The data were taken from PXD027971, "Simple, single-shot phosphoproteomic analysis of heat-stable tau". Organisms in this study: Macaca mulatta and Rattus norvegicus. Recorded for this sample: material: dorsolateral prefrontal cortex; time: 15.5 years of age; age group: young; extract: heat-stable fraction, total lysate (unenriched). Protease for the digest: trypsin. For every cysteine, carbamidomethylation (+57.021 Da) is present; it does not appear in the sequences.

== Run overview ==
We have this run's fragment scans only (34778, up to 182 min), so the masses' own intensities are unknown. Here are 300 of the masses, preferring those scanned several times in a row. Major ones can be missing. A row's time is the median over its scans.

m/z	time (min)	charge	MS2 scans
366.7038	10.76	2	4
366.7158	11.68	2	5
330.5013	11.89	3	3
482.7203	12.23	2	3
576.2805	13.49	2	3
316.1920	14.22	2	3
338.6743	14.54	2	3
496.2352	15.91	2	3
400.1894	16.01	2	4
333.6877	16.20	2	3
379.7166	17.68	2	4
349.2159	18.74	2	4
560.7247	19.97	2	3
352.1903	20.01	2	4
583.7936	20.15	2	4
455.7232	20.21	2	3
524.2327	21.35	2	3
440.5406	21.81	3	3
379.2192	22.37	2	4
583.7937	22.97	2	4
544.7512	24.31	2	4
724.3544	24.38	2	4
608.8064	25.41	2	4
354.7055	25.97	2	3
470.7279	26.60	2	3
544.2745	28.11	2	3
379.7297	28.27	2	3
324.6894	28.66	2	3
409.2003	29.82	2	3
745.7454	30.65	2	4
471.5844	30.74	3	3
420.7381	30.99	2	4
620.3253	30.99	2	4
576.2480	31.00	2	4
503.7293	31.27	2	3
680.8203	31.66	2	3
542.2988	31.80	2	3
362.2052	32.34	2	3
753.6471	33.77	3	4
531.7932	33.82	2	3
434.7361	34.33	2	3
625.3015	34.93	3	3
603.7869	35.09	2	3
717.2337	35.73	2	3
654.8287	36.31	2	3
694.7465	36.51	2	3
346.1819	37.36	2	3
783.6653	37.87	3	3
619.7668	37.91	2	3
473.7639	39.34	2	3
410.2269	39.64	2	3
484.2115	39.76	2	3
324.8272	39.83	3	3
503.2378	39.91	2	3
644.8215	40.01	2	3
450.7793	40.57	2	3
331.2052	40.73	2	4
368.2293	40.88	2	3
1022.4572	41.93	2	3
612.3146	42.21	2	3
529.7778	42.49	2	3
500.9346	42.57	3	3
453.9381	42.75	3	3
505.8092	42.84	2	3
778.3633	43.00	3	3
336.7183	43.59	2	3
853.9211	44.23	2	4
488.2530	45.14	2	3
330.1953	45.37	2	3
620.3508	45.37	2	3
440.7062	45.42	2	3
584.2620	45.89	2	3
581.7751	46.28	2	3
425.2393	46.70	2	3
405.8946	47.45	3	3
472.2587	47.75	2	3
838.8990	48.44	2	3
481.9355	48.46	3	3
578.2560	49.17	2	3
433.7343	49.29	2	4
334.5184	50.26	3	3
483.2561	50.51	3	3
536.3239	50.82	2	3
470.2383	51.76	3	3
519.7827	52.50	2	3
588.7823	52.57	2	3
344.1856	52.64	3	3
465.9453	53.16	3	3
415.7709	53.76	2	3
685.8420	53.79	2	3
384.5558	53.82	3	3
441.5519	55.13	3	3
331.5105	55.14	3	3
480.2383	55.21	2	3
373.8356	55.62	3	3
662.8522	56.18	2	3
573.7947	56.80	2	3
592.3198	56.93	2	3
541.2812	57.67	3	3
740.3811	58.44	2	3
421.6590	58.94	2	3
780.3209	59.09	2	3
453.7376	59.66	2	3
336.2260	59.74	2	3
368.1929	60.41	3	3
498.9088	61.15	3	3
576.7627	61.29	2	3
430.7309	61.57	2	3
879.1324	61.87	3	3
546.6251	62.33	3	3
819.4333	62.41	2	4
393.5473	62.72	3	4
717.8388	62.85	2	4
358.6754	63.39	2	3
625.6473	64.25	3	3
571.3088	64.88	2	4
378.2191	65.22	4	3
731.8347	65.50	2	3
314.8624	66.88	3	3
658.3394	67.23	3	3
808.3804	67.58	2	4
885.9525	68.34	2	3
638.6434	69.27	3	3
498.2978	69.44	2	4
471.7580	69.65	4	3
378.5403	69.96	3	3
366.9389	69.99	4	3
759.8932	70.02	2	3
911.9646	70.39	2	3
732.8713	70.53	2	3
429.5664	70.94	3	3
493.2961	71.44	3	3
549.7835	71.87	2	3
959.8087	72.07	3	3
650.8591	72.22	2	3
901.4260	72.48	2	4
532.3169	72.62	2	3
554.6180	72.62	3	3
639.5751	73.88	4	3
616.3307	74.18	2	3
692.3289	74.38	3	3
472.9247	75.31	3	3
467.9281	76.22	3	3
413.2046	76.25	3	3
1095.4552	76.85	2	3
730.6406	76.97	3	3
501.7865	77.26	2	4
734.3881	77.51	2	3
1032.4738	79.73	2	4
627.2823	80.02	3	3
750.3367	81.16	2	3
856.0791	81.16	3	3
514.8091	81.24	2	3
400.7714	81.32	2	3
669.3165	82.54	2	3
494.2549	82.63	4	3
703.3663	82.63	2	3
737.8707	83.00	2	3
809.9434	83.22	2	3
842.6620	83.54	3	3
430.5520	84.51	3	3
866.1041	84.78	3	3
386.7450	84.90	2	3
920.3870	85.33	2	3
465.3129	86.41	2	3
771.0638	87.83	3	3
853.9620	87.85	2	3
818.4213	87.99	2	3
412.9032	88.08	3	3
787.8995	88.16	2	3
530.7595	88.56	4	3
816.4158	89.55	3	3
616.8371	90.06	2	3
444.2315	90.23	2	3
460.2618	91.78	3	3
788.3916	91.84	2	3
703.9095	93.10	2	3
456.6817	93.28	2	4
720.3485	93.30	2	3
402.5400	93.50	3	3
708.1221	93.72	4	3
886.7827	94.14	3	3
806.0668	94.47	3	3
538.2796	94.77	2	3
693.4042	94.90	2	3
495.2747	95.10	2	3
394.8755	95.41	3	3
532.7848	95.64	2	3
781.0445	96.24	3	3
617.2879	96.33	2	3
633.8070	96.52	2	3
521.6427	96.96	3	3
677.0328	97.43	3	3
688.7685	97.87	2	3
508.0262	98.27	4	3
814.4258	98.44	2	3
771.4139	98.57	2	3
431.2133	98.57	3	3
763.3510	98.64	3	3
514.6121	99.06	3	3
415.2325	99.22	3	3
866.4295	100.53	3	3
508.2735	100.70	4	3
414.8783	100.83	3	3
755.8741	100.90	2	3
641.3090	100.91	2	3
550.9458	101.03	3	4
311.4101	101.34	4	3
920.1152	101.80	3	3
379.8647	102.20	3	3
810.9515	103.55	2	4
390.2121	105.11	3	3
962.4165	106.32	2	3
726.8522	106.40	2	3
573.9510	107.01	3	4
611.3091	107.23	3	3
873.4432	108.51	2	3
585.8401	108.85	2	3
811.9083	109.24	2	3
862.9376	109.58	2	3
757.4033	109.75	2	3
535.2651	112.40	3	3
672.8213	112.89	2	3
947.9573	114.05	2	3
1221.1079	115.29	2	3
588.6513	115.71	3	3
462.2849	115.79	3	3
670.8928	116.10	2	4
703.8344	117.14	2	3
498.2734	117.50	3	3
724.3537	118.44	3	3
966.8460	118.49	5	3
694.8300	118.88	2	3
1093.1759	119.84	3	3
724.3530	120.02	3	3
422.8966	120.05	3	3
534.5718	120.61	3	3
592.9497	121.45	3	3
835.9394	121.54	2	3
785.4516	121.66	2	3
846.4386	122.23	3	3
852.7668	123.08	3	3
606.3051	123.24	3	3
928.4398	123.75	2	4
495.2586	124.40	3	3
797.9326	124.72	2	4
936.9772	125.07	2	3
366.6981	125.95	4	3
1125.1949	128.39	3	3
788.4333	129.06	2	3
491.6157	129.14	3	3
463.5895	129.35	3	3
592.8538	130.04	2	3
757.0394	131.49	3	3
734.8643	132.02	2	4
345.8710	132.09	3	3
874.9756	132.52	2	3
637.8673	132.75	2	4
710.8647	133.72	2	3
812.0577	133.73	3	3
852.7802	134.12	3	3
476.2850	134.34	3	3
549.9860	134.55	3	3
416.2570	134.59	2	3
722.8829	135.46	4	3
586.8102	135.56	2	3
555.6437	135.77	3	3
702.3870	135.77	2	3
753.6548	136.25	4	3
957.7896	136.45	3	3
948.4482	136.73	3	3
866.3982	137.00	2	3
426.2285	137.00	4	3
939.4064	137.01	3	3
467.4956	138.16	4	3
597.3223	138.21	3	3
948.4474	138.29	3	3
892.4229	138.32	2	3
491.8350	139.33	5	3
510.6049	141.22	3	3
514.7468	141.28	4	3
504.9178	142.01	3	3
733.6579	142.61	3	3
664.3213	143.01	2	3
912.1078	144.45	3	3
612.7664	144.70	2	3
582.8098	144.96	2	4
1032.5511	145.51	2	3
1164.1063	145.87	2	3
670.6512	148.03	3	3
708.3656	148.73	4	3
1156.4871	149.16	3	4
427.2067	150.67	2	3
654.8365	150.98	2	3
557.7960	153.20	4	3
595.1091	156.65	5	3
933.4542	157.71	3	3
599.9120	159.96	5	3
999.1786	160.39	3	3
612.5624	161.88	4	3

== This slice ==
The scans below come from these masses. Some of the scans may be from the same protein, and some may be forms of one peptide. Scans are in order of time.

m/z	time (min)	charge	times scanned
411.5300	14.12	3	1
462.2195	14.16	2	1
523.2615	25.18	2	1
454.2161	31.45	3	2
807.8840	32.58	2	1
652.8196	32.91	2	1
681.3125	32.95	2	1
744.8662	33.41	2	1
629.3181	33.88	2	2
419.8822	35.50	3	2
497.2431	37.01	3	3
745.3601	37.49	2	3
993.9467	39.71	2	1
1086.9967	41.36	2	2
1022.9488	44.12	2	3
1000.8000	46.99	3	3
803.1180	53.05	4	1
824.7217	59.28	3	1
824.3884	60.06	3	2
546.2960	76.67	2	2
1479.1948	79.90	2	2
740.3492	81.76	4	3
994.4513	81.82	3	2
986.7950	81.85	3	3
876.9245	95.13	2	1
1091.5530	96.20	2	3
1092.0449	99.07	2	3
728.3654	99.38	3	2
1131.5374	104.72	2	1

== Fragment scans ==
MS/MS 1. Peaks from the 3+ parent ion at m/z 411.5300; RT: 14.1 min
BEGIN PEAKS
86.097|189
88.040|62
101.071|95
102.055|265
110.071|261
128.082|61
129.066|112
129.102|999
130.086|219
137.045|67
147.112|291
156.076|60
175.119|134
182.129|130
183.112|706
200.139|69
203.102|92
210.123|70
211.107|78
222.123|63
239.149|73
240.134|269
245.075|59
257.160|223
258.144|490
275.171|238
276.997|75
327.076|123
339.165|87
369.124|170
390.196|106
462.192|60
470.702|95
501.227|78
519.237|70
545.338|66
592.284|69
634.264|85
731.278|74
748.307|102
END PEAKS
Explained peaks:
y1: 147.11
y2: 275.17
y3: 390.20
y4: 519.24
y5: 634.26
y6: 748.31
y1-H2O: 129.10
y1-NH3: 130.09
y2-H2O: 257.16
y2-NH3: 258.14
y4-H2O: 501.23
y6-NH3: 731.28
b2-H2O: 210.12
b2-NH3: 211.11
b3-H2O: 339.17
b8-H2O++: 470.70
a1: 101.07
a2: 200.14
imm. D: 88.04
imm. E: 102.06
Plausible peptides:
* QVEKNDEDQK: 0.99
From: a variant or close relative of Neuromodulin (EGK_11312, G7MKD0)

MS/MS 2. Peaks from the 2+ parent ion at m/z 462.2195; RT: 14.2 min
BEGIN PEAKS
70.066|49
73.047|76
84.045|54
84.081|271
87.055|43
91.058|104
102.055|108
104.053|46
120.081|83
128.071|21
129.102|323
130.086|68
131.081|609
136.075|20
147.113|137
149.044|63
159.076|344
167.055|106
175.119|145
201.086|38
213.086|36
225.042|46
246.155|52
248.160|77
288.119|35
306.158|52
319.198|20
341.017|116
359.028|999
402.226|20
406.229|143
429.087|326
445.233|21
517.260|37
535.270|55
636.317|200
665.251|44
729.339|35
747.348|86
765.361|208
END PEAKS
Explained peaks:
y1: 147.11
y2: 248.16
y3: 319.20
y4: 406.23
y5: 535.27
y6: 636.32
y7: 765.36
b2: 159.08
b3: 288.12
y1-H2O: 129.10
y1-NH3: 130.09
y5-H2O: 517.26
y7-H2O: 747.35
a2: 131.08
imm. E-H2O: 84.05
imm. K-NH3: 84.08
imm. E: 102.06
Plausible peptides:
* SAETESATK: 0.99
From: Neuromodulin (EGK_11312, G7MKD0)

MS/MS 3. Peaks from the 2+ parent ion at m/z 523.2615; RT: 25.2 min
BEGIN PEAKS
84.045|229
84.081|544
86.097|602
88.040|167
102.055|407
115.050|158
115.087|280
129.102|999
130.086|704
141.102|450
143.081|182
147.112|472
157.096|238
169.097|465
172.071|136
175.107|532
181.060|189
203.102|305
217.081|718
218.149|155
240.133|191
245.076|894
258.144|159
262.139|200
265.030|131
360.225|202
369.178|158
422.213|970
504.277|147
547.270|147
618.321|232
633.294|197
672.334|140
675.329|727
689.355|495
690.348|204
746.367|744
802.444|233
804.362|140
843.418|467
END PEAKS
Explained peaks:
y1: 147.11
y2: 218.15
y4: 360.23
y7: 675.33
y8: 746.37
y9: 843.42
y9++: 422.21
b2: 203.10
y1-H2O: 129.10
y1-NH3: 130.09
a2: 175.11
int. PAA: 240.13
int. PAAE: 369.18
imm. E-H2O: 84.05
imm. K-NH3: 84.08
imm. D: 88.04
imm. E: 102.06
Plausible peptides:
* TTPAAEDAAAK: 0.99
From: Neuromodulin (EGK_11312, G7MKD0)

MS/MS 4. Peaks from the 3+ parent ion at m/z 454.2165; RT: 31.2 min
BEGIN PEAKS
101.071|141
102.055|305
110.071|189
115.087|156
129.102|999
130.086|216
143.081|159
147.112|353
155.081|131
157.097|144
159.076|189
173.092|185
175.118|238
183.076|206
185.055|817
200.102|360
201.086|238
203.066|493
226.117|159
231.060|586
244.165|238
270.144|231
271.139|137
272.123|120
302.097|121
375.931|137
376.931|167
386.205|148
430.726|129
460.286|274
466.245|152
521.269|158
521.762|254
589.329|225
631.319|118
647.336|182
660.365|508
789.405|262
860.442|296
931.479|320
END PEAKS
Explained peaks:
y1: 147.11
y4: 460.29
y5: 589.33
y6: 660.37
y7: 789.41
y8: 860.44
y8++: 430.73
y9: 931.48
y9++: 466.25
b2: 231.06
b3: 302.10
y1-H2O: 129.10
y1-NH3: 130.09
y7-H2O++: 386.21
y10-H2O++: 521.27
y10-NH3++: 521.76
a2: 203.07
int. AA-CO: 115.09
int. AA: 143.08
int. AE-CO: 173.09
int. AE-H2O: 183.08
int. AQ: 200.10
int. AE: 201.09
int. AQA: 271.14
int. AAE: 272.12
imm. Q: 101.07
imm. E: 102.06
Plausible peptides:
* DDAQAAEAEANKK: 0.99
From: Neuromodulin (EGK_11312, G7MKD0)

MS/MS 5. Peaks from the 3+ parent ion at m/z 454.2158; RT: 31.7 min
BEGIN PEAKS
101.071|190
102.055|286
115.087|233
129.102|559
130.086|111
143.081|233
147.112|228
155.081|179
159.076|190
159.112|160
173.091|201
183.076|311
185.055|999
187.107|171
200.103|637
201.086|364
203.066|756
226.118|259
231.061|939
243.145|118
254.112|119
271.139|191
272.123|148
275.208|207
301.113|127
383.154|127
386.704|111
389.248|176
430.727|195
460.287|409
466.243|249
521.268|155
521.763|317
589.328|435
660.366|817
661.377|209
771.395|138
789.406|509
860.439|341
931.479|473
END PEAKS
Same precursor as scan 4. Shared peaks include scan 4's y4, y5, y6, y7, y8, y8++, y9 and y9++.
Explained peaks:
y1: 147.11
y2: 275.21
y3: 389.25
y4: 460.29
y5: 589.33
y6: 660.37
y7: 789.41
y8: 860.44
y8++: 430.73
y9: 931.48
y9++: 466.24
b2: 231.06
y1-H2O: 129.10
y1-NH3: 130.09
y7-H2O: 771.40
y10-H2O++: 521.27
y10-NH3++: 521.76
a2: 203.07
int. AA-CO: 115.09
int. AA: 143.08
int. AE-CO: 173.09
int. AE-H2O: 183.08
int. AQ: 200.10
int. AE: 201.09
int. NK: 243.15
int. AAE-H2O: 254.11
int. AQA: 271.14
int. AAE: 272.12
imm. Q: 101.07
imm. E: 102.06
Plausible peptides:
* DDAQAAEAEANKK: 0.99
From: Neuromodulin (EGK_11312, G7MKD0)

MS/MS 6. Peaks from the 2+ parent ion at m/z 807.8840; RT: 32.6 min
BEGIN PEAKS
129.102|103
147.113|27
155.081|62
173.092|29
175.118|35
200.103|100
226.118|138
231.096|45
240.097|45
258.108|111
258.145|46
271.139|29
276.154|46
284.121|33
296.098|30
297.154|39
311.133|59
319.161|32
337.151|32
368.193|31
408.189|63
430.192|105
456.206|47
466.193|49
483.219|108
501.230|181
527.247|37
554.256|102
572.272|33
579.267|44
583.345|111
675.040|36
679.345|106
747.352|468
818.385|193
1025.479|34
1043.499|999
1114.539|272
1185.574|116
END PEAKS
Explained peaks:
y1: 147.11
y2: 276.15
y5: 579.27
y7: 747.35
y8: 818.39
y10: 1043.50
y11: 1114.54
y12: 1185.57
b2: 173.09
b4: 430.19
b5: 501.23
b6: 572.27
y1-H2O: 129.10
y2-H2O: 258.15
y10-H2O: 1025.48
b2-H2O: 155.08
b3-H2O: 284.12
b5-H2O: 483.22
b6-H2O: 554.26
int. QA: 200.10
int. PQ: 226.12
int. TE: 231.10
int. EQ-H2O: 240.10
int. EQ: 258.11
int. QAA: 271.14
int. APQ: 297.15
int. QAAP: 368.19
Plausible peptides:
* ATEQAAPQAPASSEEK: 0.99
From: Neuromodulin (EGK_11312, G7MKD0)

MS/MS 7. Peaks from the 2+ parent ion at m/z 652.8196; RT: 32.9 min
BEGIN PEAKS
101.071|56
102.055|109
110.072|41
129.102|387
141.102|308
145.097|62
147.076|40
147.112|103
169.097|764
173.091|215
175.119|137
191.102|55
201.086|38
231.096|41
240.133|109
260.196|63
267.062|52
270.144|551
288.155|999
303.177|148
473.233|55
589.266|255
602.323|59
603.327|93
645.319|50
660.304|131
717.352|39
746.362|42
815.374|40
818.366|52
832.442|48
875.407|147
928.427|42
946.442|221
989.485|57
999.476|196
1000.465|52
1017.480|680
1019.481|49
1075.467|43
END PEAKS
Explained peaks:
y2: 191.10
y3: 288.16
b5: 473.23
b7: 645.32
b8: 746.36
b9: 875.41
b10: 946.44
b11: 1017.48
y1-H2O: 102.06
y2-H2O: 173.09
y3-H2O: 270.14
b2-NH3: 169.10
b10-H2O: 928.43
b11-H2O: 999.48
a11: 989.49
int. EA: 201.09
int. TE: 231.10
int. AAP: 240.13
Plausible peptides:
* KGEGTTATEAAPAT: 0.99
From: Neuromodulin (EGK_11312, G7MKD0)

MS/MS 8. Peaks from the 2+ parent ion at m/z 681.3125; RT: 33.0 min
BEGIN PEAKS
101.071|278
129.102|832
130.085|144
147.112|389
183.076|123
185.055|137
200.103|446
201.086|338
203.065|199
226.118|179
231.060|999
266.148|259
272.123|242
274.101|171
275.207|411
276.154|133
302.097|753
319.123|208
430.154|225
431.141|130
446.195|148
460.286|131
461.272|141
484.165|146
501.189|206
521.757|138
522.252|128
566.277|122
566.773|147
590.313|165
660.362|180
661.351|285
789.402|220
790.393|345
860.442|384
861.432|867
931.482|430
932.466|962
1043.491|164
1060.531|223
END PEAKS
Against scan 4, this peptide measures about 0.98 Da heavier. Shared peaks include that scan's b2, b3 and y1. Shifted by that mass: scan 4's y4 to 461.27, y5 to 590.31, y6 to 661.35, y7 to 790.39, y8 to 861.43.
Explained peaks:
y1: 147.11
y2: 275.21
y4: 461.27
y5: 590.31
y6: 661.35
y7: 790.39
y8: 861.43
y9: 932.47
y10: 1060.53
y11++: 566.28
b2: 231.06
b3: 302.10
b4: 430.15
b5: 501.19
y1-H2O: 129.10
y1-NH3: 130.09
y10-NH3: 1043.49
y10-H2O++: 521.76
y10-NH3++: 522.25
b5-NH3: 484.17
a2: 203.07
a3: 274.10
int. AE-H2O: 183.08
int. AQ: 200.10
int. AE: 201.09
int. AAE: 272.12
imm. Q: 101.07
Plausible peptides:
* DDAQAAEAEAN(deam)KK: 0.98
From: Neuromodulin (EGK_11312, G7MKD0)

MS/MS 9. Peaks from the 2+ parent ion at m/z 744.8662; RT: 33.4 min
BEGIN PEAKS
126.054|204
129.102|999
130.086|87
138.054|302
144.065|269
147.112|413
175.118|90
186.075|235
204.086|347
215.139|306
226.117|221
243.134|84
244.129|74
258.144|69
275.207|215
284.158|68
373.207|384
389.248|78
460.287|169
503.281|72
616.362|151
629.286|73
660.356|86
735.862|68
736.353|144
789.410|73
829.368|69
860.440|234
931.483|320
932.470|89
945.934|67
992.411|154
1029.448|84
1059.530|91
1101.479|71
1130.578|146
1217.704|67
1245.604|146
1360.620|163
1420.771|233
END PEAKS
Compared with scan 4, the neutral mass is about 128.09 Da heavier. The peaks in common include scan 4's y1, y4, y6, y7, y8 and y9.
Explained peaks:
y1: 147.11
y2: 275.21
y3: 389.25
y4: 460.29
y6: 660.36
y7: 789.41
y8: 860.44
y9: 931.48
y10: 1059.53
y11: 1130.58
y12: 1245.60
y13: 1360.62
b2: 244.13
b6: 629.29
b8: 829.37
b10: 1029.45
y1-H2O: 129.10
y1-NH3: 130.09
b2-H2O: 226.12
p-H2O++: 735.86
p-NH3++: 736.35
Plausible peptides:
* KDDAQAAEAEANKK: 0.99
From: Neuromodulin (EGK_11312, G7MKD0)

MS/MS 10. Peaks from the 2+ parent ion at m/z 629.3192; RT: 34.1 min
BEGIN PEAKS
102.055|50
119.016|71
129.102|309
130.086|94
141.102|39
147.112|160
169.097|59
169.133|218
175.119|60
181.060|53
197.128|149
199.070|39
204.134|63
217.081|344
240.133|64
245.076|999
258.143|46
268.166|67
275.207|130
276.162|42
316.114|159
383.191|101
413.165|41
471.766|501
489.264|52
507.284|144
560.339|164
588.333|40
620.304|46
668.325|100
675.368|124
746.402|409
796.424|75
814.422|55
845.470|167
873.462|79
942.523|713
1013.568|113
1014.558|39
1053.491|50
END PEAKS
Explained peaks:
y1: 147.11
y2: 275.21
y5: 560.34
y6: 675.37
y7: 746.40
y8: 845.47
y9: 942.52
y9++: 471.77
y10: 1013.57
y10++: 507.28
b2: 245.08
b3: 316.11
b4: 413.17
y1-H2O: 129.10
y1-NH3: 130.09
a2: 217.08
int. AP-CO: 141.10
int. AP: 169.10
int. PV-CO: 169.13
int. PV: 197.13
int. EK-H2O: 240.13
int. EK: 258.14
int. APV: 268.17
int. PVAD: 383.19
imm. E: 102.06
Plausible peptides:
* DEAPVADGVEKK: 0.99
From: Neuromodulin (EGK_11312, G7MKD0)

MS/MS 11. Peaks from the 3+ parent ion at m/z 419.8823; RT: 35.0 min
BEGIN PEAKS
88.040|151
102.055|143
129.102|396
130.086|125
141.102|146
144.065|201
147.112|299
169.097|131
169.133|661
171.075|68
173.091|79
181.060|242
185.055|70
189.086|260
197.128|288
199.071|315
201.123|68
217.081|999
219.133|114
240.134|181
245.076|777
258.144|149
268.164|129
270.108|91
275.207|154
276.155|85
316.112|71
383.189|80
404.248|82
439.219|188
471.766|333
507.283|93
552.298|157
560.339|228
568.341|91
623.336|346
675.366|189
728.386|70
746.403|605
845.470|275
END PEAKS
Same neutral mass as scan 10, at another charge. The peaks in common include scan 10's y1, y2, y5, y6, y7, y8, y9++ and y10++.
Explained peaks:
y1: 147.11
y2: 275.21
y3: 404.25
y5: 560.34
y6: 675.37
y7: 746.40
y8: 845.47
y9++: 471.77
y10++: 507.28
b2: 245.08
b3: 316.11
y1-H2O: 129.10
y1-NH3: 130.09
y7-H2O: 728.39
a1: 88.04
a2: 217.08
int. AP-CO: 141.10
int. AP: 169.10
int. PV-CO: 169.13
int. PV: 197.13
int. EK-H2O: 240.13
int. EK: 258.14
int. APV: 268.16
int. PVAD: 383.19
imm. E: 102.06
Plausible peptides:
* DEAPVADGVEKK: 0.99
From: Neuromodulin (EGK_11312, G7MKD0)

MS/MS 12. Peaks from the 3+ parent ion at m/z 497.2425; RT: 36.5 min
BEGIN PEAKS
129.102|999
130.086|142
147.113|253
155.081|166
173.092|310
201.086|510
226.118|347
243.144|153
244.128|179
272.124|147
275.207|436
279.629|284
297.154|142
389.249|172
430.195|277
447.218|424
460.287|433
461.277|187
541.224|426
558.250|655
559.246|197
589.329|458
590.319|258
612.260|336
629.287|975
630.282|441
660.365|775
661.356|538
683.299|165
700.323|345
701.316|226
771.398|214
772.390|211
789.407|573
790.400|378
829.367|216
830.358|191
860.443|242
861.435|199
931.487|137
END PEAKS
Explained peaks:
y1: 147.11
y2: 275.21
y3: 389.25
y4: 460.29
y5: 589.33
y6: 660.37
y7: 789.41
y8: 860.44
y9: 931.49
b2: 244.13
b4: 430.20
b5: 558.25
b5++: 279.63
b6: 629.29
b7: 700.32
b8: 829.37
y1-H2O: 129.10
y1-NH3: 130.09
y7-H2O: 771.40
b2-H2O: 226.12
b5-NH3: 541.22
b6-NH3: 612.26
b7-NH3: 683.30
int. AE-CO: 173.09
int. AE: 201.09
int. NK: 243.14
int. AAE: 272.12
Plausible peptides:
* KDDAQAAEAEANKK as its M+1 isotope: 0.85
* anything else: 0.15
From: Neuromodulin (EGK_11312, G7MKD0)

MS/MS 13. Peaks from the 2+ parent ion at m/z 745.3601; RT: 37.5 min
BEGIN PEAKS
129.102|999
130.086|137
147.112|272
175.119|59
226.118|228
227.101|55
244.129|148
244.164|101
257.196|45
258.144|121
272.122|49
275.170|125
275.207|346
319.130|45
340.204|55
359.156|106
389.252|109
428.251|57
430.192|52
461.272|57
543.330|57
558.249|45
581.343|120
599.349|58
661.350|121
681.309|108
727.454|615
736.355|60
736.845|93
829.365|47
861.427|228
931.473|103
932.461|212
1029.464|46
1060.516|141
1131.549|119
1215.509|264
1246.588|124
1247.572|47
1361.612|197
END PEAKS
Against scan 9, the neutral mass is about 0.99 Da heavier. Shared peaks include scan 9's b2, b8, y1 and y2. Moved by the same mass: scan 9's y4 to 461.27, y6 to 661.35, y8 to 861.43, y9 to 932.46, y10 to 1060.52.
Explained peaks:
y1: 147.11
y2: 275.21
y4: 461.27
y6: 661.35
y8: 861.43
y9: 932.46
y10: 1060.52
y11: 1131.55
y12: 1246.59
y13: 1361.61
y13++: 681.31
b2: 244.13
b3: 359.16
b4: 430.19
b5: 558.25
b8: 829.37
b12: 1215.51
y1-H2O: 129.10
y1-NH3: 130.09
y2-H2O: 257.20
b2-H2O: 226.12
b2-NH3: 227.10
p-H2O++: 736.36
p-NH3++: 736.85
int. AAE: 272.12
Plausible peptides:
* KDDAQAAEAEAN(deam)KK: 0.98
From: Neuromodulin (EGK_11312, G7MKD0)

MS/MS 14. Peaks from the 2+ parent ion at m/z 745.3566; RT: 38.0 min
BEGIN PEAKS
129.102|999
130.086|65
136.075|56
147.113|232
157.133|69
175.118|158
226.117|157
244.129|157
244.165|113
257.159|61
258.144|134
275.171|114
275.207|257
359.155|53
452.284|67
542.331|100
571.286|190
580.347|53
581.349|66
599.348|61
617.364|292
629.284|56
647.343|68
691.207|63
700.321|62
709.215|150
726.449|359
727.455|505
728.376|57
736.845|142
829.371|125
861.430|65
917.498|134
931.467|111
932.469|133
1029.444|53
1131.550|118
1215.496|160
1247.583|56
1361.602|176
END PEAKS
Same precursor as scan 13. The peaks in common include scan 13's b8, b12, y1, y2, y8, y9, y11 and y13.
Explained peaks:
y1: 147.11
y2: 275.21
y8: 861.43
y9: 932.47
y11: 1131.55
y13: 1361.60
b2: 244.13
b3: 359.16
b6: 629.28
b7: 700.32
b8: 829.37
b10: 1029.44
b12: 1215.50
y1-H2O: 129.10
y1-NH3: 130.09
b2-H2O: 226.12
p-NH3++: 736.85
Plausible peptides:
* KDDAQAAEAEAN(deam)KK: 0.98
From: Neuromodulin (EGK_11312, G7MKD0)

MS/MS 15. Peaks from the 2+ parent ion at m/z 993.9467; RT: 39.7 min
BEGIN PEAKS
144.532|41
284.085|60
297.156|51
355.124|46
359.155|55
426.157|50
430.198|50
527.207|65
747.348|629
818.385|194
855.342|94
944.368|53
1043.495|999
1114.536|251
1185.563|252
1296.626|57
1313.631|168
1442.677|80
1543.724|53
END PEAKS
Relative to scan 6, this peptide measures about 372.13 Da heavier. Recurring here: that scan's y7, y8, y10, y11 and y12.
Explained peaks:
y7: 747.35
y8: 818.39
y10: 1043.50
y11: 1114.54
y12: 1185.56
y13: 1313.63
y14: 1442.68
y15: 1543.72
b3-H2O: 284.09
b4-H2O: 355.12
b5-H2O: 426.16
b6-H2O: 527.21
b9-H2O: 855.34
int. APQ: 297.16
int. TEQ: 359.16
Plausible peptides:
* EGDAATEQAAPQAPASSEEK: 0.90
From: Neuromodulin (EGK_11312, G7MKD0)

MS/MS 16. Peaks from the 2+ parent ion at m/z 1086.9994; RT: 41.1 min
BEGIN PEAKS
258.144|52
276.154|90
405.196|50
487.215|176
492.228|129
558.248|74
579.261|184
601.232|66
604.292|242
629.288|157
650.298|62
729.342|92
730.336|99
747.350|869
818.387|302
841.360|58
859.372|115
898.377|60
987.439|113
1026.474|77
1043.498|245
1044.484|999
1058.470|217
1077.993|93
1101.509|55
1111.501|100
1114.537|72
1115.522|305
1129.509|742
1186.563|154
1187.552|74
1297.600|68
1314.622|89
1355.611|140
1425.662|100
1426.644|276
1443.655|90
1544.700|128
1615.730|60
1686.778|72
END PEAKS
Against scan 6, the neutral mass is about 558.23 Da heavier. Shared peaks include scan 6's y2, y5, y7 and y8.
Explained peaks:
y2: 276.15
y3: 405.20
y4: 492.23
y5: 579.26
y6: 650.30
y7: 747.35
y8: 818.39
y10: 1044.48
y11: 1115.52
y12: 1186.56
y13: 1314.62
y14: 1443.66
y15: 1544.70
y16: 1615.73
y17: 1686.78
b5: 487.22
b6: 558.25
b7: 629.29
b8: 730.34
b9: 859.37
b10: 987.44
b11: 1058.47
b12: 1129.51
b14: 1355.61
b15: 1426.64
y2-H2O: 258.14
y7-H2O: 729.34
y10-H2O: 1026.47
y13-NH3: 1297.60
y14-H2O: 1425.66
b9-H2O: 841.36
b12-H2O: 1111.50
a12: 1101.51
p-H2O++: 1077.99
Plausible peptides:
* KGEGDAATEQAAPQ(deam)APASSEEK: 0.98
From: Neuromodulin (EGK_11312, G7MKD0)

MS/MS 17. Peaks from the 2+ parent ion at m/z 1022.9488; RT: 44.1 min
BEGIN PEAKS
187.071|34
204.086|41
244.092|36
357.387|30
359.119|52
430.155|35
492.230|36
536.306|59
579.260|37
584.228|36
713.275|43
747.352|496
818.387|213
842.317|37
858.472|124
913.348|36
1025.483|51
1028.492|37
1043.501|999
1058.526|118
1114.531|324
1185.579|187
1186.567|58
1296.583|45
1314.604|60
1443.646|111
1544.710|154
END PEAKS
Relative to scan 16, this peptide measures about 128.10 Da lighter. Shared peaks include scan 16's y4, y5, y7, y8, y13, y14 and y15. Shifted by that mass: that scan's b5 to 359.12 (b4 here), b6 to 430.16 (b5 here).
Explained peaks:
y4: 492.23
y5: 579.26
y7: 747.35
y8: 818.39
y10: 1043.50
y11: 1114.53
y12: 1185.58
y13: 1314.60
y14: 1443.65
y15: 1544.71
b2: 187.07
b3: 244.09
b4: 359.12
b5: 430.16
y10-H2O: 1025.48
y13-H2O: 1296.58
b7-H2O: 584.23
b8-H2O: 713.28
b9-H2O: 842.32
b10-H2O: 913.35
Plausible peptides:
* GEGDAATEQ(deam)AAPQAPASSEEK: 0.99
From: Neuromodulin (EGK_11312, G7MKD0)

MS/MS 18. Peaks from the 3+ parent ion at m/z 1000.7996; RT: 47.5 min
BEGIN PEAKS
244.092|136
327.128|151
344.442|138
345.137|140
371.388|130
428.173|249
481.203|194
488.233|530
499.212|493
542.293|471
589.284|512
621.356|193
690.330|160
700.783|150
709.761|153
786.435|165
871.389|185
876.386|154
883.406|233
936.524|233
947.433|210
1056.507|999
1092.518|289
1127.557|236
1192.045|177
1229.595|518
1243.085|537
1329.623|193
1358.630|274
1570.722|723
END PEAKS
Explained peaks:
y5: 589.28
y6: 690.33
y8: 876.39
y9: 947.43
y12: 1229.60
y13: 1358.63
y15: 1570.72
y21++: 1056.51
y23++: 1127.56
y24++: 1192.05
b3: 244.09
b4: 345.14
b4-H2O: 327.13
b5-H2O: 428.17
b6-H2O: 499.21
b10-H2O: 871.39
int. PATGSK: 542.29
Plausible peptides:
* GEGTTATEAAPATGSKPDEPGKAGETPSEEK: 0.90
From: Neuromodulin (EGK_11312, G7MKD0)

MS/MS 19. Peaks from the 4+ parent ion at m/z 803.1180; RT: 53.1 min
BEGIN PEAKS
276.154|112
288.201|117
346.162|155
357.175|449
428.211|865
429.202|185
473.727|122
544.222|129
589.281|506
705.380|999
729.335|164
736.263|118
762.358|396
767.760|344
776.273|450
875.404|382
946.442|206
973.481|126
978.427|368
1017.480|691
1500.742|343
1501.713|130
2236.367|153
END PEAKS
Explained peaks:
y2: 276.15
y5: 589.28
b9: 875.40
b10: 946.44
b10++: 473.73
b11: 1017.48
b30+++: 978.43
b8-NH3: 729.34
b9-H2O++: 429.20
int. SKPD: 428.21
Plausible peptides:
* KGEGTTATEAAPATGSKPDEPGKAGET(ph)PSEEK as its M+1 isotope: 0.45
* KGEGTTATEAAPATGS(ph)KPDEPGKAGETPSEEK as its M+1 isotope: 0.10
* anything else: 0.45
These differ only in where the modification sits.
From: Neuromodulin (EGK_11312, G7MKD0), if the peptide is right

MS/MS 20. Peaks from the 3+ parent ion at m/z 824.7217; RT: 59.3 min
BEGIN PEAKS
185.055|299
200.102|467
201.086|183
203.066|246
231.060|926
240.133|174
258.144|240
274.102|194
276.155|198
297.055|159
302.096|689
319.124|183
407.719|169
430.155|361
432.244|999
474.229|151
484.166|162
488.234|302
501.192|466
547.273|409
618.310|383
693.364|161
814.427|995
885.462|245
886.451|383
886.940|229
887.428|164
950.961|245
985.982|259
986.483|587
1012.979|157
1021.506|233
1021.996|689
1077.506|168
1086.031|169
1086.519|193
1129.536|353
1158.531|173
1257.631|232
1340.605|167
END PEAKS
Relative to scan 8, this peptide measures about 1110.53 Da heavier. The peaks in common include that scan's b2, b3, b4 and b5. Shifted by that mass: that scan's y1 to 1257.63 (y12 here).
Explained peaks:
y2: 276.16
y4: 432.24
y5: 547.27
y6: 618.31
y8: 814.43
y8++: 407.72
y9: 885.46
y11: 1129.54
y12: 1257.63
y13++: 693.36
y17++: 886.45
y18++: 950.96
y19++: 986.48
y20++: 1022.00
y21++: 1086.03
b2: 231.06
b3: 302.10
b4: 430.16
b5: 501.19
y2-H2O: 258.14
y20-H2O++: 1012.98
y21-NH3++: 1077.51
b5-NH3: 484.17
a2: 203.07
a3: 274.10
int. AQ: 200.10
int. AE: 201.09
Plausible peptides:
* DDAQAAEAEAN(deam)KKDEAPVADGVEK: 0.90
From: Neuromodulin (EGK_11312, G7MKD0)

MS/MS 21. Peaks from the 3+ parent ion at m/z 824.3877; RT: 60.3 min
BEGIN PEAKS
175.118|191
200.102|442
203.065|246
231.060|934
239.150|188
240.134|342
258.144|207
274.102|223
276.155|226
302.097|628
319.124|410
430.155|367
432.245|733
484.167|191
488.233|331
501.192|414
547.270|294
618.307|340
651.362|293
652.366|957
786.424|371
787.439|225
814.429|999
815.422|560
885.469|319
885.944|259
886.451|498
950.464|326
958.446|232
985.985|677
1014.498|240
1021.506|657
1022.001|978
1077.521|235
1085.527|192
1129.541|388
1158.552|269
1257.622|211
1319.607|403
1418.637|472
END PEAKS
Compared with scan 20, this peptide measures about 1.00 Da lighter. Recurring here: scan 20's y2, y4, y5, y6, y8, y9, y11 and y12. Shifted by that mass, divided by the ion's charge: scan 20's y17++ to 885.94, y18++ to 950.46, y19++ to 985.99, y20++ to 1021.51, y21++ to 1085.53.
Explained peaks:
y2: 276.16
y4: 432.25
y5: 547.27
y6: 618.31
y8: 814.43
y9: 885.47
y10: 1014.50
y11: 1129.54
y12: 1257.62
y17++: 885.94
y18++: 950.46
y19++: 985.99
y20++: 1021.51
y21++: 1085.53
b2: 231.06
b3: 302.10
b4: 430.16
b5: 501.19
y2-H2O: 258.14
b5-NH3: 484.17
a2: 203.07
a3: 274.10
int. AQ: 200.10
y17++ 13C: 886.45
y20++ 13C: 1022.00
Plausible peptides:
* DDAQAAEAEANKKDEAPVADGVEK: 0.99
From: Neuromodulin (EGK_11312, G7MKD0)

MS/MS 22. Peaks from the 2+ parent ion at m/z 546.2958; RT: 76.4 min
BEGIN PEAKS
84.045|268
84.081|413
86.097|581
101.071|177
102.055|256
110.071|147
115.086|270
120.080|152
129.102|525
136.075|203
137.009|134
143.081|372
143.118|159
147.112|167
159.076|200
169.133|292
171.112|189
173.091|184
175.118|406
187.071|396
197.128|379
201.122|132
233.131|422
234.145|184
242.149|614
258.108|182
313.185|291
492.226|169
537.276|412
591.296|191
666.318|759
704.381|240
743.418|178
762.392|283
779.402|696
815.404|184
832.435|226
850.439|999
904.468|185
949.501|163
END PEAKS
Explained peaks:
y1: 175.12
y4: 537.28
y5: 666.32
y6: 779.40
y7: 850.44
y8: 949.50
b2: 143.08
b3: 242.15
b4: 313.19
y7-H2O: 832.44
a2: 115.09
int. AV-CO: 143.12
int. AV: 171.11
imm. Q-NH3: 84.05
imm. L/I: 86.10
imm. Q: 101.07
imm. F: 120.08
Plausible peptides:
* AAVAIQ(deam)SQFR: 0.99
From: Calmodulin regulator protein PCP4 (Pcp4, P63055, Rattus norvegicus)

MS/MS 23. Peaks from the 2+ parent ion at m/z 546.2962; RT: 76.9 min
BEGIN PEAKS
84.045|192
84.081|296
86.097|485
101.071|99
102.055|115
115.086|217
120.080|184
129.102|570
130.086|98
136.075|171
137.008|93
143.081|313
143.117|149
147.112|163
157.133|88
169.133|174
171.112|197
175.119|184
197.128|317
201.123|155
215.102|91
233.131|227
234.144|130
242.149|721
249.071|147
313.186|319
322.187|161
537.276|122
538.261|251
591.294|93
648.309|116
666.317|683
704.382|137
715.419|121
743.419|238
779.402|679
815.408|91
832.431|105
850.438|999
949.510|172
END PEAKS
The same precursor as scan 22. Shared peaks include that scan's b3, b4, y1, y4, y5, y6, y7 and y8.
Explained peaks:
y1: 175.12
y2: 322.19
y4: 537.28
y5: 666.32
y6: 779.40
y7: 850.44
y8: 949.51
b2: 143.08
b3: 242.15
b4: 313.19
y5-H2O: 648.31
y7-H2O: 832.43
a2: 115.09
int. AV-CO: 143.12
int. AV: 171.11
imm. Q-NH3: 84.05
imm. L/I: 86.10
imm. Q: 101.07
imm. F: 120.08
Plausible peptides:
* AAVAIQ(deam)SQFR: 0.65
* AAVAIQSQ(deam)FR: 0.35
These differ only in where the modification sits.
From: Calmodulin regulator protein PCP4 (Pcp4, P63055, Rattus norvegicus)

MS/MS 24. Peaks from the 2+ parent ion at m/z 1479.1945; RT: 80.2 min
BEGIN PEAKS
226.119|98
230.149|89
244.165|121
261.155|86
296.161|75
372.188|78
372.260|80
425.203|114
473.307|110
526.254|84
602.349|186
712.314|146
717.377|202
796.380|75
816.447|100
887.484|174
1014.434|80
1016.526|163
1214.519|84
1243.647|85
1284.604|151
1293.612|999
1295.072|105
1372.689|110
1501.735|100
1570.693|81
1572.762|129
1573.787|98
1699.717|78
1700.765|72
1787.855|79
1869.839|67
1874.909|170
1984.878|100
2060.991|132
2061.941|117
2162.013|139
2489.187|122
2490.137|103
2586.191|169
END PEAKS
Explained peaks:
y2: 244.17
y3: 372.26
y4: 473.31
y5: 602.35
y6: 717.38
y7: 816.45
y8: 887.48
y9: 1016.53
y11: 1243.65
y12: 1372.69
y13: 1501.74
y14: 1572.76
y16: 1787.86
y17: 1874.91
y19: 2060.99
y20: 2162.01
y23: 2489.19
y24: 2586.19
y24++: 1293.61
b4: 372.19
b8: 796.38
y24-H2O++: 1284.60
b3-H2O: 226.12
int. TK: 230.15
int. PPT: 296.16
int. PPTE: 425.20
int. PPTET: 526.25
Plausible peptides:
* ATAQPPTETGESSQAEENIEAVDETKPK: 0.99
From: Neuromodulin (EGK_11312, G7MKD0)

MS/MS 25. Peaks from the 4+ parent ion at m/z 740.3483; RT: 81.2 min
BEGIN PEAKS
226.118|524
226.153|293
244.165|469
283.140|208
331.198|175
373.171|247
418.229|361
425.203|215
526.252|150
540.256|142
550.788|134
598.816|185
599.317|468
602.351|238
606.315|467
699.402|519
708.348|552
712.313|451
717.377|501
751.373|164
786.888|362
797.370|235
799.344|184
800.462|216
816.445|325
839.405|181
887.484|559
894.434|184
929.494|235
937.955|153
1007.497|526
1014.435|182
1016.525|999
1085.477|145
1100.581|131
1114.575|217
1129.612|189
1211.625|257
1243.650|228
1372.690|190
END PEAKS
Against scan 24, the neutral mass is about 0.99 Da heavier. The peaks in common include that scan's y2, y5, y6, y7, y8, y9, y11 and y12. Shifted by that mass: scan 24's b4 to 373.17, b8 to 797.37.
Explained peaks:
y2: 244.17
y5: 602.35
y6: 717.38
y7: 816.45
y8: 887.48
y9: 1016.53
y10: 1129.61
y11: 1243.65
y12: 1372.69
y13++: 751.37
y14++: 786.89
y16++: 894.43
y17++: 937.96
b4: 373.17
b8: 797.37
y2-H2O: 226.15
b3-H2O: 226.12
int. Q(deam)PPT: 425.20
int. PPTET: 526.25
Plausible peptides:
* ATAQ(deam)PPTETGESSQAEENIEAVDETKPK: 0.98
From: Neuromodulin (EGK_11312, G7MKD0)

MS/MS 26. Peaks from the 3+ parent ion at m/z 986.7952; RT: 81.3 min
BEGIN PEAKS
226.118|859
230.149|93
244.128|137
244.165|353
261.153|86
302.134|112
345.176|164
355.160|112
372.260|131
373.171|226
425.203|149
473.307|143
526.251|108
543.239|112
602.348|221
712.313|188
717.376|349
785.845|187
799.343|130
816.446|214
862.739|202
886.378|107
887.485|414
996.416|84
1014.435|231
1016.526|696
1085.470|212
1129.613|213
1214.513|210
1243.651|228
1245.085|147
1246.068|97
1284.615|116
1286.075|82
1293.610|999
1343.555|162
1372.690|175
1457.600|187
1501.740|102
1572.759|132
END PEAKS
The same neutral mass as scan 25, in a different charge state and at about the same time. Recurring here: that scan's y5, y6, y7, y8, y9, y10, y11 and y12.
Explained peaks:
y2: 244.17
y3: 372.26
y4: 473.31
y5: 602.35
y6: 717.38
y7: 816.45
y8: 887.49
y9: 1016.53
y10: 1129.61
y11: 1243.65
y12: 1372.69
y13: 1501.74
y14: 1572.76
y23++: 1245.09
y24++: 1293.61
b3: 244.13
b4: 373.17
y24-H2O++: 1284.62
b3-H2O: 226.12
b4-H2O: 355.16
a4: 345.18
int. TK: 230.15
int. TAQ(deam): 302.13
int. Q(deam)PPT: 425.20
int. PPTET: 526.25
Plausible peptides:
* ATAQ(deam)PPTETGESSQAEENIEAVDETKPK: 0.98
From: Neuromodulin (EGK_11312, G7MKD0)

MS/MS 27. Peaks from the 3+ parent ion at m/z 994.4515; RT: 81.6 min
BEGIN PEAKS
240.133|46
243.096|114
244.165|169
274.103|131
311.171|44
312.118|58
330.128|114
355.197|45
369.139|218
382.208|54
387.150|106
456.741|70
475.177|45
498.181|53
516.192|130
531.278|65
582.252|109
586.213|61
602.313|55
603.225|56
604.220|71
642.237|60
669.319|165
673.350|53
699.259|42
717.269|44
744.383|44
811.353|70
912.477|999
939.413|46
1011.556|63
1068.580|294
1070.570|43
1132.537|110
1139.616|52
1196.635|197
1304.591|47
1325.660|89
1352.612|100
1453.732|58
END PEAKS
Explained peaks: none made
Plausible peptides: not identified

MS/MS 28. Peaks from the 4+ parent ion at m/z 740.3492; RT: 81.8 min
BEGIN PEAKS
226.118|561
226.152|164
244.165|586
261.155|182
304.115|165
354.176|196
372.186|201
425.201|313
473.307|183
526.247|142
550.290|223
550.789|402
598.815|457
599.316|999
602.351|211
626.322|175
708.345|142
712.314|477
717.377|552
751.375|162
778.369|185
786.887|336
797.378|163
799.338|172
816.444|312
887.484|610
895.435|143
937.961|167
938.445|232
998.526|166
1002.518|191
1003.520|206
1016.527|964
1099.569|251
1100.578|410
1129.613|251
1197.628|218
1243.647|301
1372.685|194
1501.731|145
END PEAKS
Same precursor as scan 25. A modification may sit on another residue here, which would move the fragments between the two sites. The peaks in common include scan 25's y7, y8, y9, y10, y11, y12, y13++ and y14++.
Explained peaks:
y2: 244.17
y4: 473.31
y5: 602.35
y6: 717.38
y7: 816.44
y8: 887.48
y9: 1016.53
y10: 1129.61
y11: 1243.65
y12: 1372.69
y13: 1501.73
y13++: 751.38
y14++: 786.89
y17++: 938.45
b4: 372.19
y9-H2O: 998.53
b3-H2O: 226.12
b4-H2O: 354.18
b8-H2O: 778.37
int. ESS: 304.12
int. PPTE: 425.20
int. PPTET: 526.25
Plausible peptides:
* ATAQPPTETGESSQ(deam)AEENIEAVDETKPK: 0.50
* ATAQPPTETGESSQAEENIEAVDETKPK as its M+1 isotope: 0.45
A deamidated peptide is hard to tell from a heavier isotope of the unmodified one.
From: Neuromodulin (EGK_11312, G7MKD0)

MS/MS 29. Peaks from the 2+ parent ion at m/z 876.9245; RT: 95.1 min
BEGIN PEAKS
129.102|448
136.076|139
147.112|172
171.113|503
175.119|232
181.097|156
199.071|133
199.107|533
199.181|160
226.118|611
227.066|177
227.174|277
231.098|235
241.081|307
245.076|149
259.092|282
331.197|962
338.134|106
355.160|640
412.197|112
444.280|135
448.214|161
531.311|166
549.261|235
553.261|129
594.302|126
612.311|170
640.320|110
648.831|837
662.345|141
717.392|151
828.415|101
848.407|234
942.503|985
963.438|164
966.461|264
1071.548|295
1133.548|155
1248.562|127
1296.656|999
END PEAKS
Explained peaks:
y1: 147.11
y3: 331.20
y4: 444.28
y5: 531.31
y6: 717.39
y8: 942.50
y9: 1071.55
y11: 1296.66
y11++: 648.83
b2: 259.09
y1-H2O: 129.10
y11-NH3++: 640.32
b2-H2O: 241.08
b3-H2O: 338.13
a2: 231.10
int. PT-CO: 171.11
int. PT-H2O: 181.10
int. PT: 199.11
int. PQ: 226.12
int. PQE: 355.16
int. PQW: 412.20
int. PTPQE: 553.26
int. PQWSL: 612.31
Plausible peptides:
* EEPTPQEPQWSLPSK: 0.99
From: MAP7 domain containing 1 (MAP7D1, A0A5F7Z8M9)

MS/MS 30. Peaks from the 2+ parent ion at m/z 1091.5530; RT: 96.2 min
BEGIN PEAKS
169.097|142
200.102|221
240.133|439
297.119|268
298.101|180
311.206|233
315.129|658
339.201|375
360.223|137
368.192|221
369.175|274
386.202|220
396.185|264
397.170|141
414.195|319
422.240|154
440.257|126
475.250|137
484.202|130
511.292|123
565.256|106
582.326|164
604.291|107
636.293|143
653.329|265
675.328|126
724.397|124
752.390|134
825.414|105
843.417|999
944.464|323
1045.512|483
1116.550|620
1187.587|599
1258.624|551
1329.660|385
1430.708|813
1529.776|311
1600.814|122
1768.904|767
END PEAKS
Compared with scan 3, the neutral mass is about 1136.58 Da heavier. Recurring here: that scan's y4, y7 and y9.
Explained peaks:
y4: 360.22
y5: 475.25
y6: 604.29
y7: 675.33
y9: 843.42
y10: 944.46
y11: 1045.51
y12: 1116.55
y13: 1187.59
y14: 1258.62
y15: 1329.66
y16: 1430.71
y17: 1529.78
y18: 1600.81
y20: 1768.90
b2: 200.10
b3: 315.13
b4: 414.20
b7: 653.33
b8: 752.39
y9-H2O: 825.41
b3-H2O: 297.12
b3-NH3: 298.10
b4-H2O: 396.19
b4-NH3: 397.17
b6-NH3: 565.26
b7-NH3: 636.29
a4: 386.20
a8: 724.40
int. PA: 169.10
int. PAA: 240.13
int. VPAA: 339.20
int. PAAE: 369.18
int. PAAED: 484.20
Plausible peptides:
* QADVPAAVTAAAATTPAAEDAAAK: 0.99
From: Neuromodulin (EGK_11312, G7MKD0)

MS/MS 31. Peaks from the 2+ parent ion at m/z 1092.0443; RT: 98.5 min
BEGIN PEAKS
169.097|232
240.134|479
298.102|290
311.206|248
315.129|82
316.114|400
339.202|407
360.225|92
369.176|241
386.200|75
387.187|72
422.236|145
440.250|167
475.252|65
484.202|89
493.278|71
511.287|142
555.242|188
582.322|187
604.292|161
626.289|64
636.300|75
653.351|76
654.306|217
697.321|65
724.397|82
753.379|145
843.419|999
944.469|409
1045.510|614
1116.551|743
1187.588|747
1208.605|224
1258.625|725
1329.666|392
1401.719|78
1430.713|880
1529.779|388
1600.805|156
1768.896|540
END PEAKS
Against scan 30, the neutral mass is about 0.98 Da heavier. The peaks in common include scan 30's y12, y13, y14, y15, y16, y17, y18 and y20. Moved by the same mass: scan 30's b3 to 316.11, b7 to 654.31, b8 to 753.38.
Explained peaks:
y4: 360.23
y5: 475.25
y6: 604.29
y9: 843.42
y10: 944.47
y11: 1045.51
y12: 1116.55
y13: 1187.59
y14: 1258.63
y15: 1329.67
y16: 1430.71
y17: 1529.78
y18: 1600.81
y20: 1768.90
b3: 316.11
b7: 654.31
b8: 753.38
b3-H2O: 298.10
b7-H2O: 636.30
int. PA: 169.10
int. PAA: 240.13
int. VPAA: 339.20
int. PAAE: 369.18
int. PAAVT: 440.25
int. PAAED: 484.20
int. PAAVTA: 511.29
int. PAAEDA: 555.24
Plausible peptides:
* Q(deam)ADVPAAVTAAAATTPAAEDAAAK: 0.98
From: Neuromodulin (EGK_11312, G7MKD0)

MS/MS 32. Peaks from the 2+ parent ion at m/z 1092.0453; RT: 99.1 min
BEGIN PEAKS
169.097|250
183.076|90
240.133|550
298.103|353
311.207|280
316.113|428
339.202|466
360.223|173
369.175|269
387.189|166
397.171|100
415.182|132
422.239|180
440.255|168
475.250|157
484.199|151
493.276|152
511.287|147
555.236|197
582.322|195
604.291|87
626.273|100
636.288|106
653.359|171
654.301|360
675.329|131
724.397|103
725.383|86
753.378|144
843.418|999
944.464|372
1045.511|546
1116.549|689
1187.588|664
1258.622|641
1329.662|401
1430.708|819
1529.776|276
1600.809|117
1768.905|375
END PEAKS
The same precursor as scan 31. Recurring here: that scan's y12, y13, y14, y15, y16, y17, y18 and y20.
Explained peaks:
y4: 360.22
y5: 475.25
y6: 604.29
y7: 675.33
y9: 843.42
y10: 944.46
y11: 1045.51
y12: 1116.55
y13: 1187.59
y14: 1258.62
y15: 1329.66
y16: 1430.71
y17: 1529.78
y18: 1600.81
y20: 1768.91
b3: 316.11
b4: 415.18
b7: 654.30
b8: 753.38
b2-H2O: 183.08
b3-H2O: 298.10
b4-H2O: 397.17
a4: 387.19
a8: 725.38
int. PA: 169.10
int. PAA: 240.13
int. VPAA: 339.20
int. PAAE: 369.18
int. PAAED: 484.20
int. PAAVTA: 511.29
int. PAAEDA: 555.24
Plausible peptides:
* Q(deam)ADVPAAVTAAAATTPAAEDAAAK: 0.99
From: Neuromodulin (EGK_11312, G7MKD0)

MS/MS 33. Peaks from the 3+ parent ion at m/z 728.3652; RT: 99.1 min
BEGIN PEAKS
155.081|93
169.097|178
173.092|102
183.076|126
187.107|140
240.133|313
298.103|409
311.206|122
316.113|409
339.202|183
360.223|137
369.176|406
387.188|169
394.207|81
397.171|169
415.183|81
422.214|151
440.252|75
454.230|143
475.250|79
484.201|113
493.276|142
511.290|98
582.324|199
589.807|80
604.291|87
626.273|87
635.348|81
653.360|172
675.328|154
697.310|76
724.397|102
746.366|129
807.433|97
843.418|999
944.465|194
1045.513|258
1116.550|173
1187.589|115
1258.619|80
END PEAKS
The same neutral mass as scan 31, at another charge. Shared peaks include scan 31's y5, y6, y9, y10, y11, y12, y13 and y14.
Explained peaks:
y4: 360.22
y5: 475.25
y6: 604.29
y7: 675.33
y8: 746.37
y9: 843.42
y9++: 422.21
y10: 944.47
y11: 1045.51
y12: 1116.55
y13: 1187.59
y14: 1258.62
b3: 316.11
b4: 415.18
b2-H2O: 183.08
b3-H2O: 298.10
b4-H2O: 397.17
a2: 173.09
a4: 387.19
int. PA: 169.10
int. PAA: 240.13
int. VPAA: 339.20
int. PAAE: 369.18
int. PAAVT: 440.25
int. PAAED: 484.20
int. PAAVTA: 511.29
Plausible peptides:
* Q(deam)ADVPAAVTAAAATTPAAEDAAAK: 0.99
From: Neuromodulin (EGK_11312, G7MKD0)

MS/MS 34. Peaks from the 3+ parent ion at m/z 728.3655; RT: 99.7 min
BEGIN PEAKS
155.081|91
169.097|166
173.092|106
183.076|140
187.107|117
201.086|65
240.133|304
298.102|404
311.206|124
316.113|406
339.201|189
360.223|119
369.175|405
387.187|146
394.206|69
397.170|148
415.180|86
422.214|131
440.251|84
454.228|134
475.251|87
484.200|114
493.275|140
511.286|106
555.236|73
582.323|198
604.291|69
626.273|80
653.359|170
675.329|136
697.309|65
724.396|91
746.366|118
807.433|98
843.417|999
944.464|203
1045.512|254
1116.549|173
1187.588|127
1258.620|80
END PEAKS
Same neutral mass as scan 31, at another charge. Shared peaks include that scan's y5, y6, y9, y10, y11, y12, y13 and y14.
Explained peaks:
y4: 360.22
y5: 475.25
y6: 604.29
y7: 675.33
y8: 746.37
y9: 843.42
y9++: 422.21
y10: 944.46
y11: 1045.51
y12: 1116.55
y13: 1187.59
y14: 1258.62
b2: 201.09
b3: 316.11
b4: 415.18
b2-H2O: 183.08
b3-H2O: 298.10
b4-H2O: 397.17
a2: 173.09
a4: 387.19
int. PA: 169.10
int. PAA: 240.13
int. VPAA: 339.20
int. PAAE: 369.18
int. PAAVT: 440.25
int. PAAED: 484.20
int. PAAVTA: 511.29
int. PAAEDA: 555.24
Plausible peptides:
* Q(deam)ADVPAAVTAAAATTPAAEDAAAK: 0.99
From: Neuromodulin (EGK_11312, G7MKD0)

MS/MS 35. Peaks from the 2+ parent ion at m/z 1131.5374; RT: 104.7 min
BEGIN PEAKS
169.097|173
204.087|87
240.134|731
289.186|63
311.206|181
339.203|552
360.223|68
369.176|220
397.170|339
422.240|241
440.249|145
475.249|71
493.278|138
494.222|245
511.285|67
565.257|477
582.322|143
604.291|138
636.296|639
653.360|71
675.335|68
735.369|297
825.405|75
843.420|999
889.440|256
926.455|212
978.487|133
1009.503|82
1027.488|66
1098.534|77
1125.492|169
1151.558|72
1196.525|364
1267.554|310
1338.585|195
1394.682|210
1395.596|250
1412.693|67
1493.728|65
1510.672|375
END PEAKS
Against scan 30, this peptide measures about 79.97 Da heavier. Recurring here: scan 30's y4, y5, y6, y7 and y9. Moved by the same mass: that scan's y12 to 1196.53, y13 to 1267.55, y14 to 1338.59, y16 to 1510.67.
Explained peaks:
y3: 289.19
y4: 360.22
y5: 475.25
y6: 604.29
y7: 675.34
y9: 843.42
y12: 1196.53
y13: 1267.55
y14: 1338.59
y16: 1510.67
y9-H2O: 825.41
y10-H3PO4: 926.46
y12-H3PO4: 1098.53
y16-H3PO4: 1412.69
b4-NH3: 397.17
b5-NH3: 494.22
b6-NH3: 565.26
b7-NH3: 636.30
b8-NH3: 735.37
b11-NH3: 978.49
int. PA: 169.10
int. PAA: 240.13
int. VPAA: 339.20
int. PAAE: 369.18
int. PAAVT: 440.25
int. PAAVTA: 511.29
Plausible peptides:
* QADVPAAVTAAAATT(ph)PAAEDAAAK: 0.95
From: Neuromodulin (EGK_11312, G7MKD0)

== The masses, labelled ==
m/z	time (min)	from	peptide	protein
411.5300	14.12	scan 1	QVEKNDEDQK	a variant or close relative of Neuromodulin (G7MKD0)
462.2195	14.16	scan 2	SAETESATK	Neuromodulin (G7MKD0)
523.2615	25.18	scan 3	TTPAAEDAAAK	Neuromodulin (G7MKD0)
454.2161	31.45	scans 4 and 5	DDAQAAEAEANKK	Neuromodulin (G7MKD0)
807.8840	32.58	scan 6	ATEQAAPQAPASSEEK	Neuromodulin (G7MKD0)
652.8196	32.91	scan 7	KGEGTTATEAAPAT	Neuromodulin (G7MKD0)
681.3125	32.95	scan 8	DDAQAAEAEAN(deam)KK	Neuromodulin (G7MKD0)
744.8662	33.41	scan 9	KDDAQAAEAEANKK	Neuromodulin (G7MKD0)
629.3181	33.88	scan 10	DEAPVADGVEKK	Neuromodulin (G7MKD0)
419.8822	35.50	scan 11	DEAPVADGVEKK	Neuromodulin (G7MKD0)
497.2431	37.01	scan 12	KDDAQAAEAEANKK as its M+1 isotope	Neuromodulin (G7MKD0)
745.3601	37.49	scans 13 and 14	KDDAQAAEAEAN(deam)KK	Neuromodulin (G7MKD0)
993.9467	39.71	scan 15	EGDAATEQAAPQAPASSEEK	Neuromodulin (G7MKD0)
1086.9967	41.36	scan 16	KGEGDAATEQAAPQ(deam)APASSEEK	Neuromodulin (G7MKD0)
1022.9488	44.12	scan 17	GEGDAATEQ(deam)AAPQAPASSEEK	Neuromodulin (G7MKD0)
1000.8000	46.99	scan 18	GEGTTATEAAPATGSKPDEPGKAGETPSEEK	Neuromodulin (G7MKD0)
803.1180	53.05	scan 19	KGEGTTATEAAPATGSKPDEPGKAGET(ph)PSEEK as its M+1 isotope (only a guess)	Neuromodulin (G7MKD0), if the peptide is right
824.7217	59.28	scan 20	DDAQAAEAEAN(deam)KKDEAPVADGVEK	Neuromodulin (G7MKD0)
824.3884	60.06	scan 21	DDAQAAEAEANKKDEAPVADGVEK	Neuromodulin (G7MKD0)
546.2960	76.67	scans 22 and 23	AAVAIQ(deam)SQFR	Pcp4
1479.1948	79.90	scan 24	ATAQPPTETGESSQAEENIEAVDETKPK	Neuromodulin (G7MKD0)
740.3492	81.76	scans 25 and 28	ATAQ(deam)PPTETGESSQAEENIEAVDETKPK	Neuromodulin (G7MKD0)
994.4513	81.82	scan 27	unknown	-
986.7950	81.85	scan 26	ATAQ(deam)PPTETGESSQAEENIEAVDETKPK	Neuromodulin (G7MKD0)
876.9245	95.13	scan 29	EEPTPQEPQWSLPSK	MAP7D1
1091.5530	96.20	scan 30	QADVPAAVTAAAATTPAAEDAAAK	Neuromodulin (G7MKD0)
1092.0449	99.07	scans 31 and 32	Q(deam)ADVPAAVTAAAATTPAAEDAAAK	Neuromodulin (G7MKD0)
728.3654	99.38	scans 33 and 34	Q(deam)ADVPAAVTAAAATTPAAEDAAAK	Neuromodulin (G7MKD0)
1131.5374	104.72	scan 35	QADVPAAVTAAAATT(ph)PAAEDAAAK	Neuromodulin (G7MKD0)

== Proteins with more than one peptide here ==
- Scans 1, 2, 3, 4, 5, 6, 7, 8, 9, 10, 11, 12, 13, 14, 15, 16, 17, 18, 20, 21, 24, 25, 26, 28, 30, 31, 32, 33, 34 and 35: 15 peptides of Neuromodulin (EGK_11312, G7MKD0) or of its close relatives. Scan 19 may belong here too.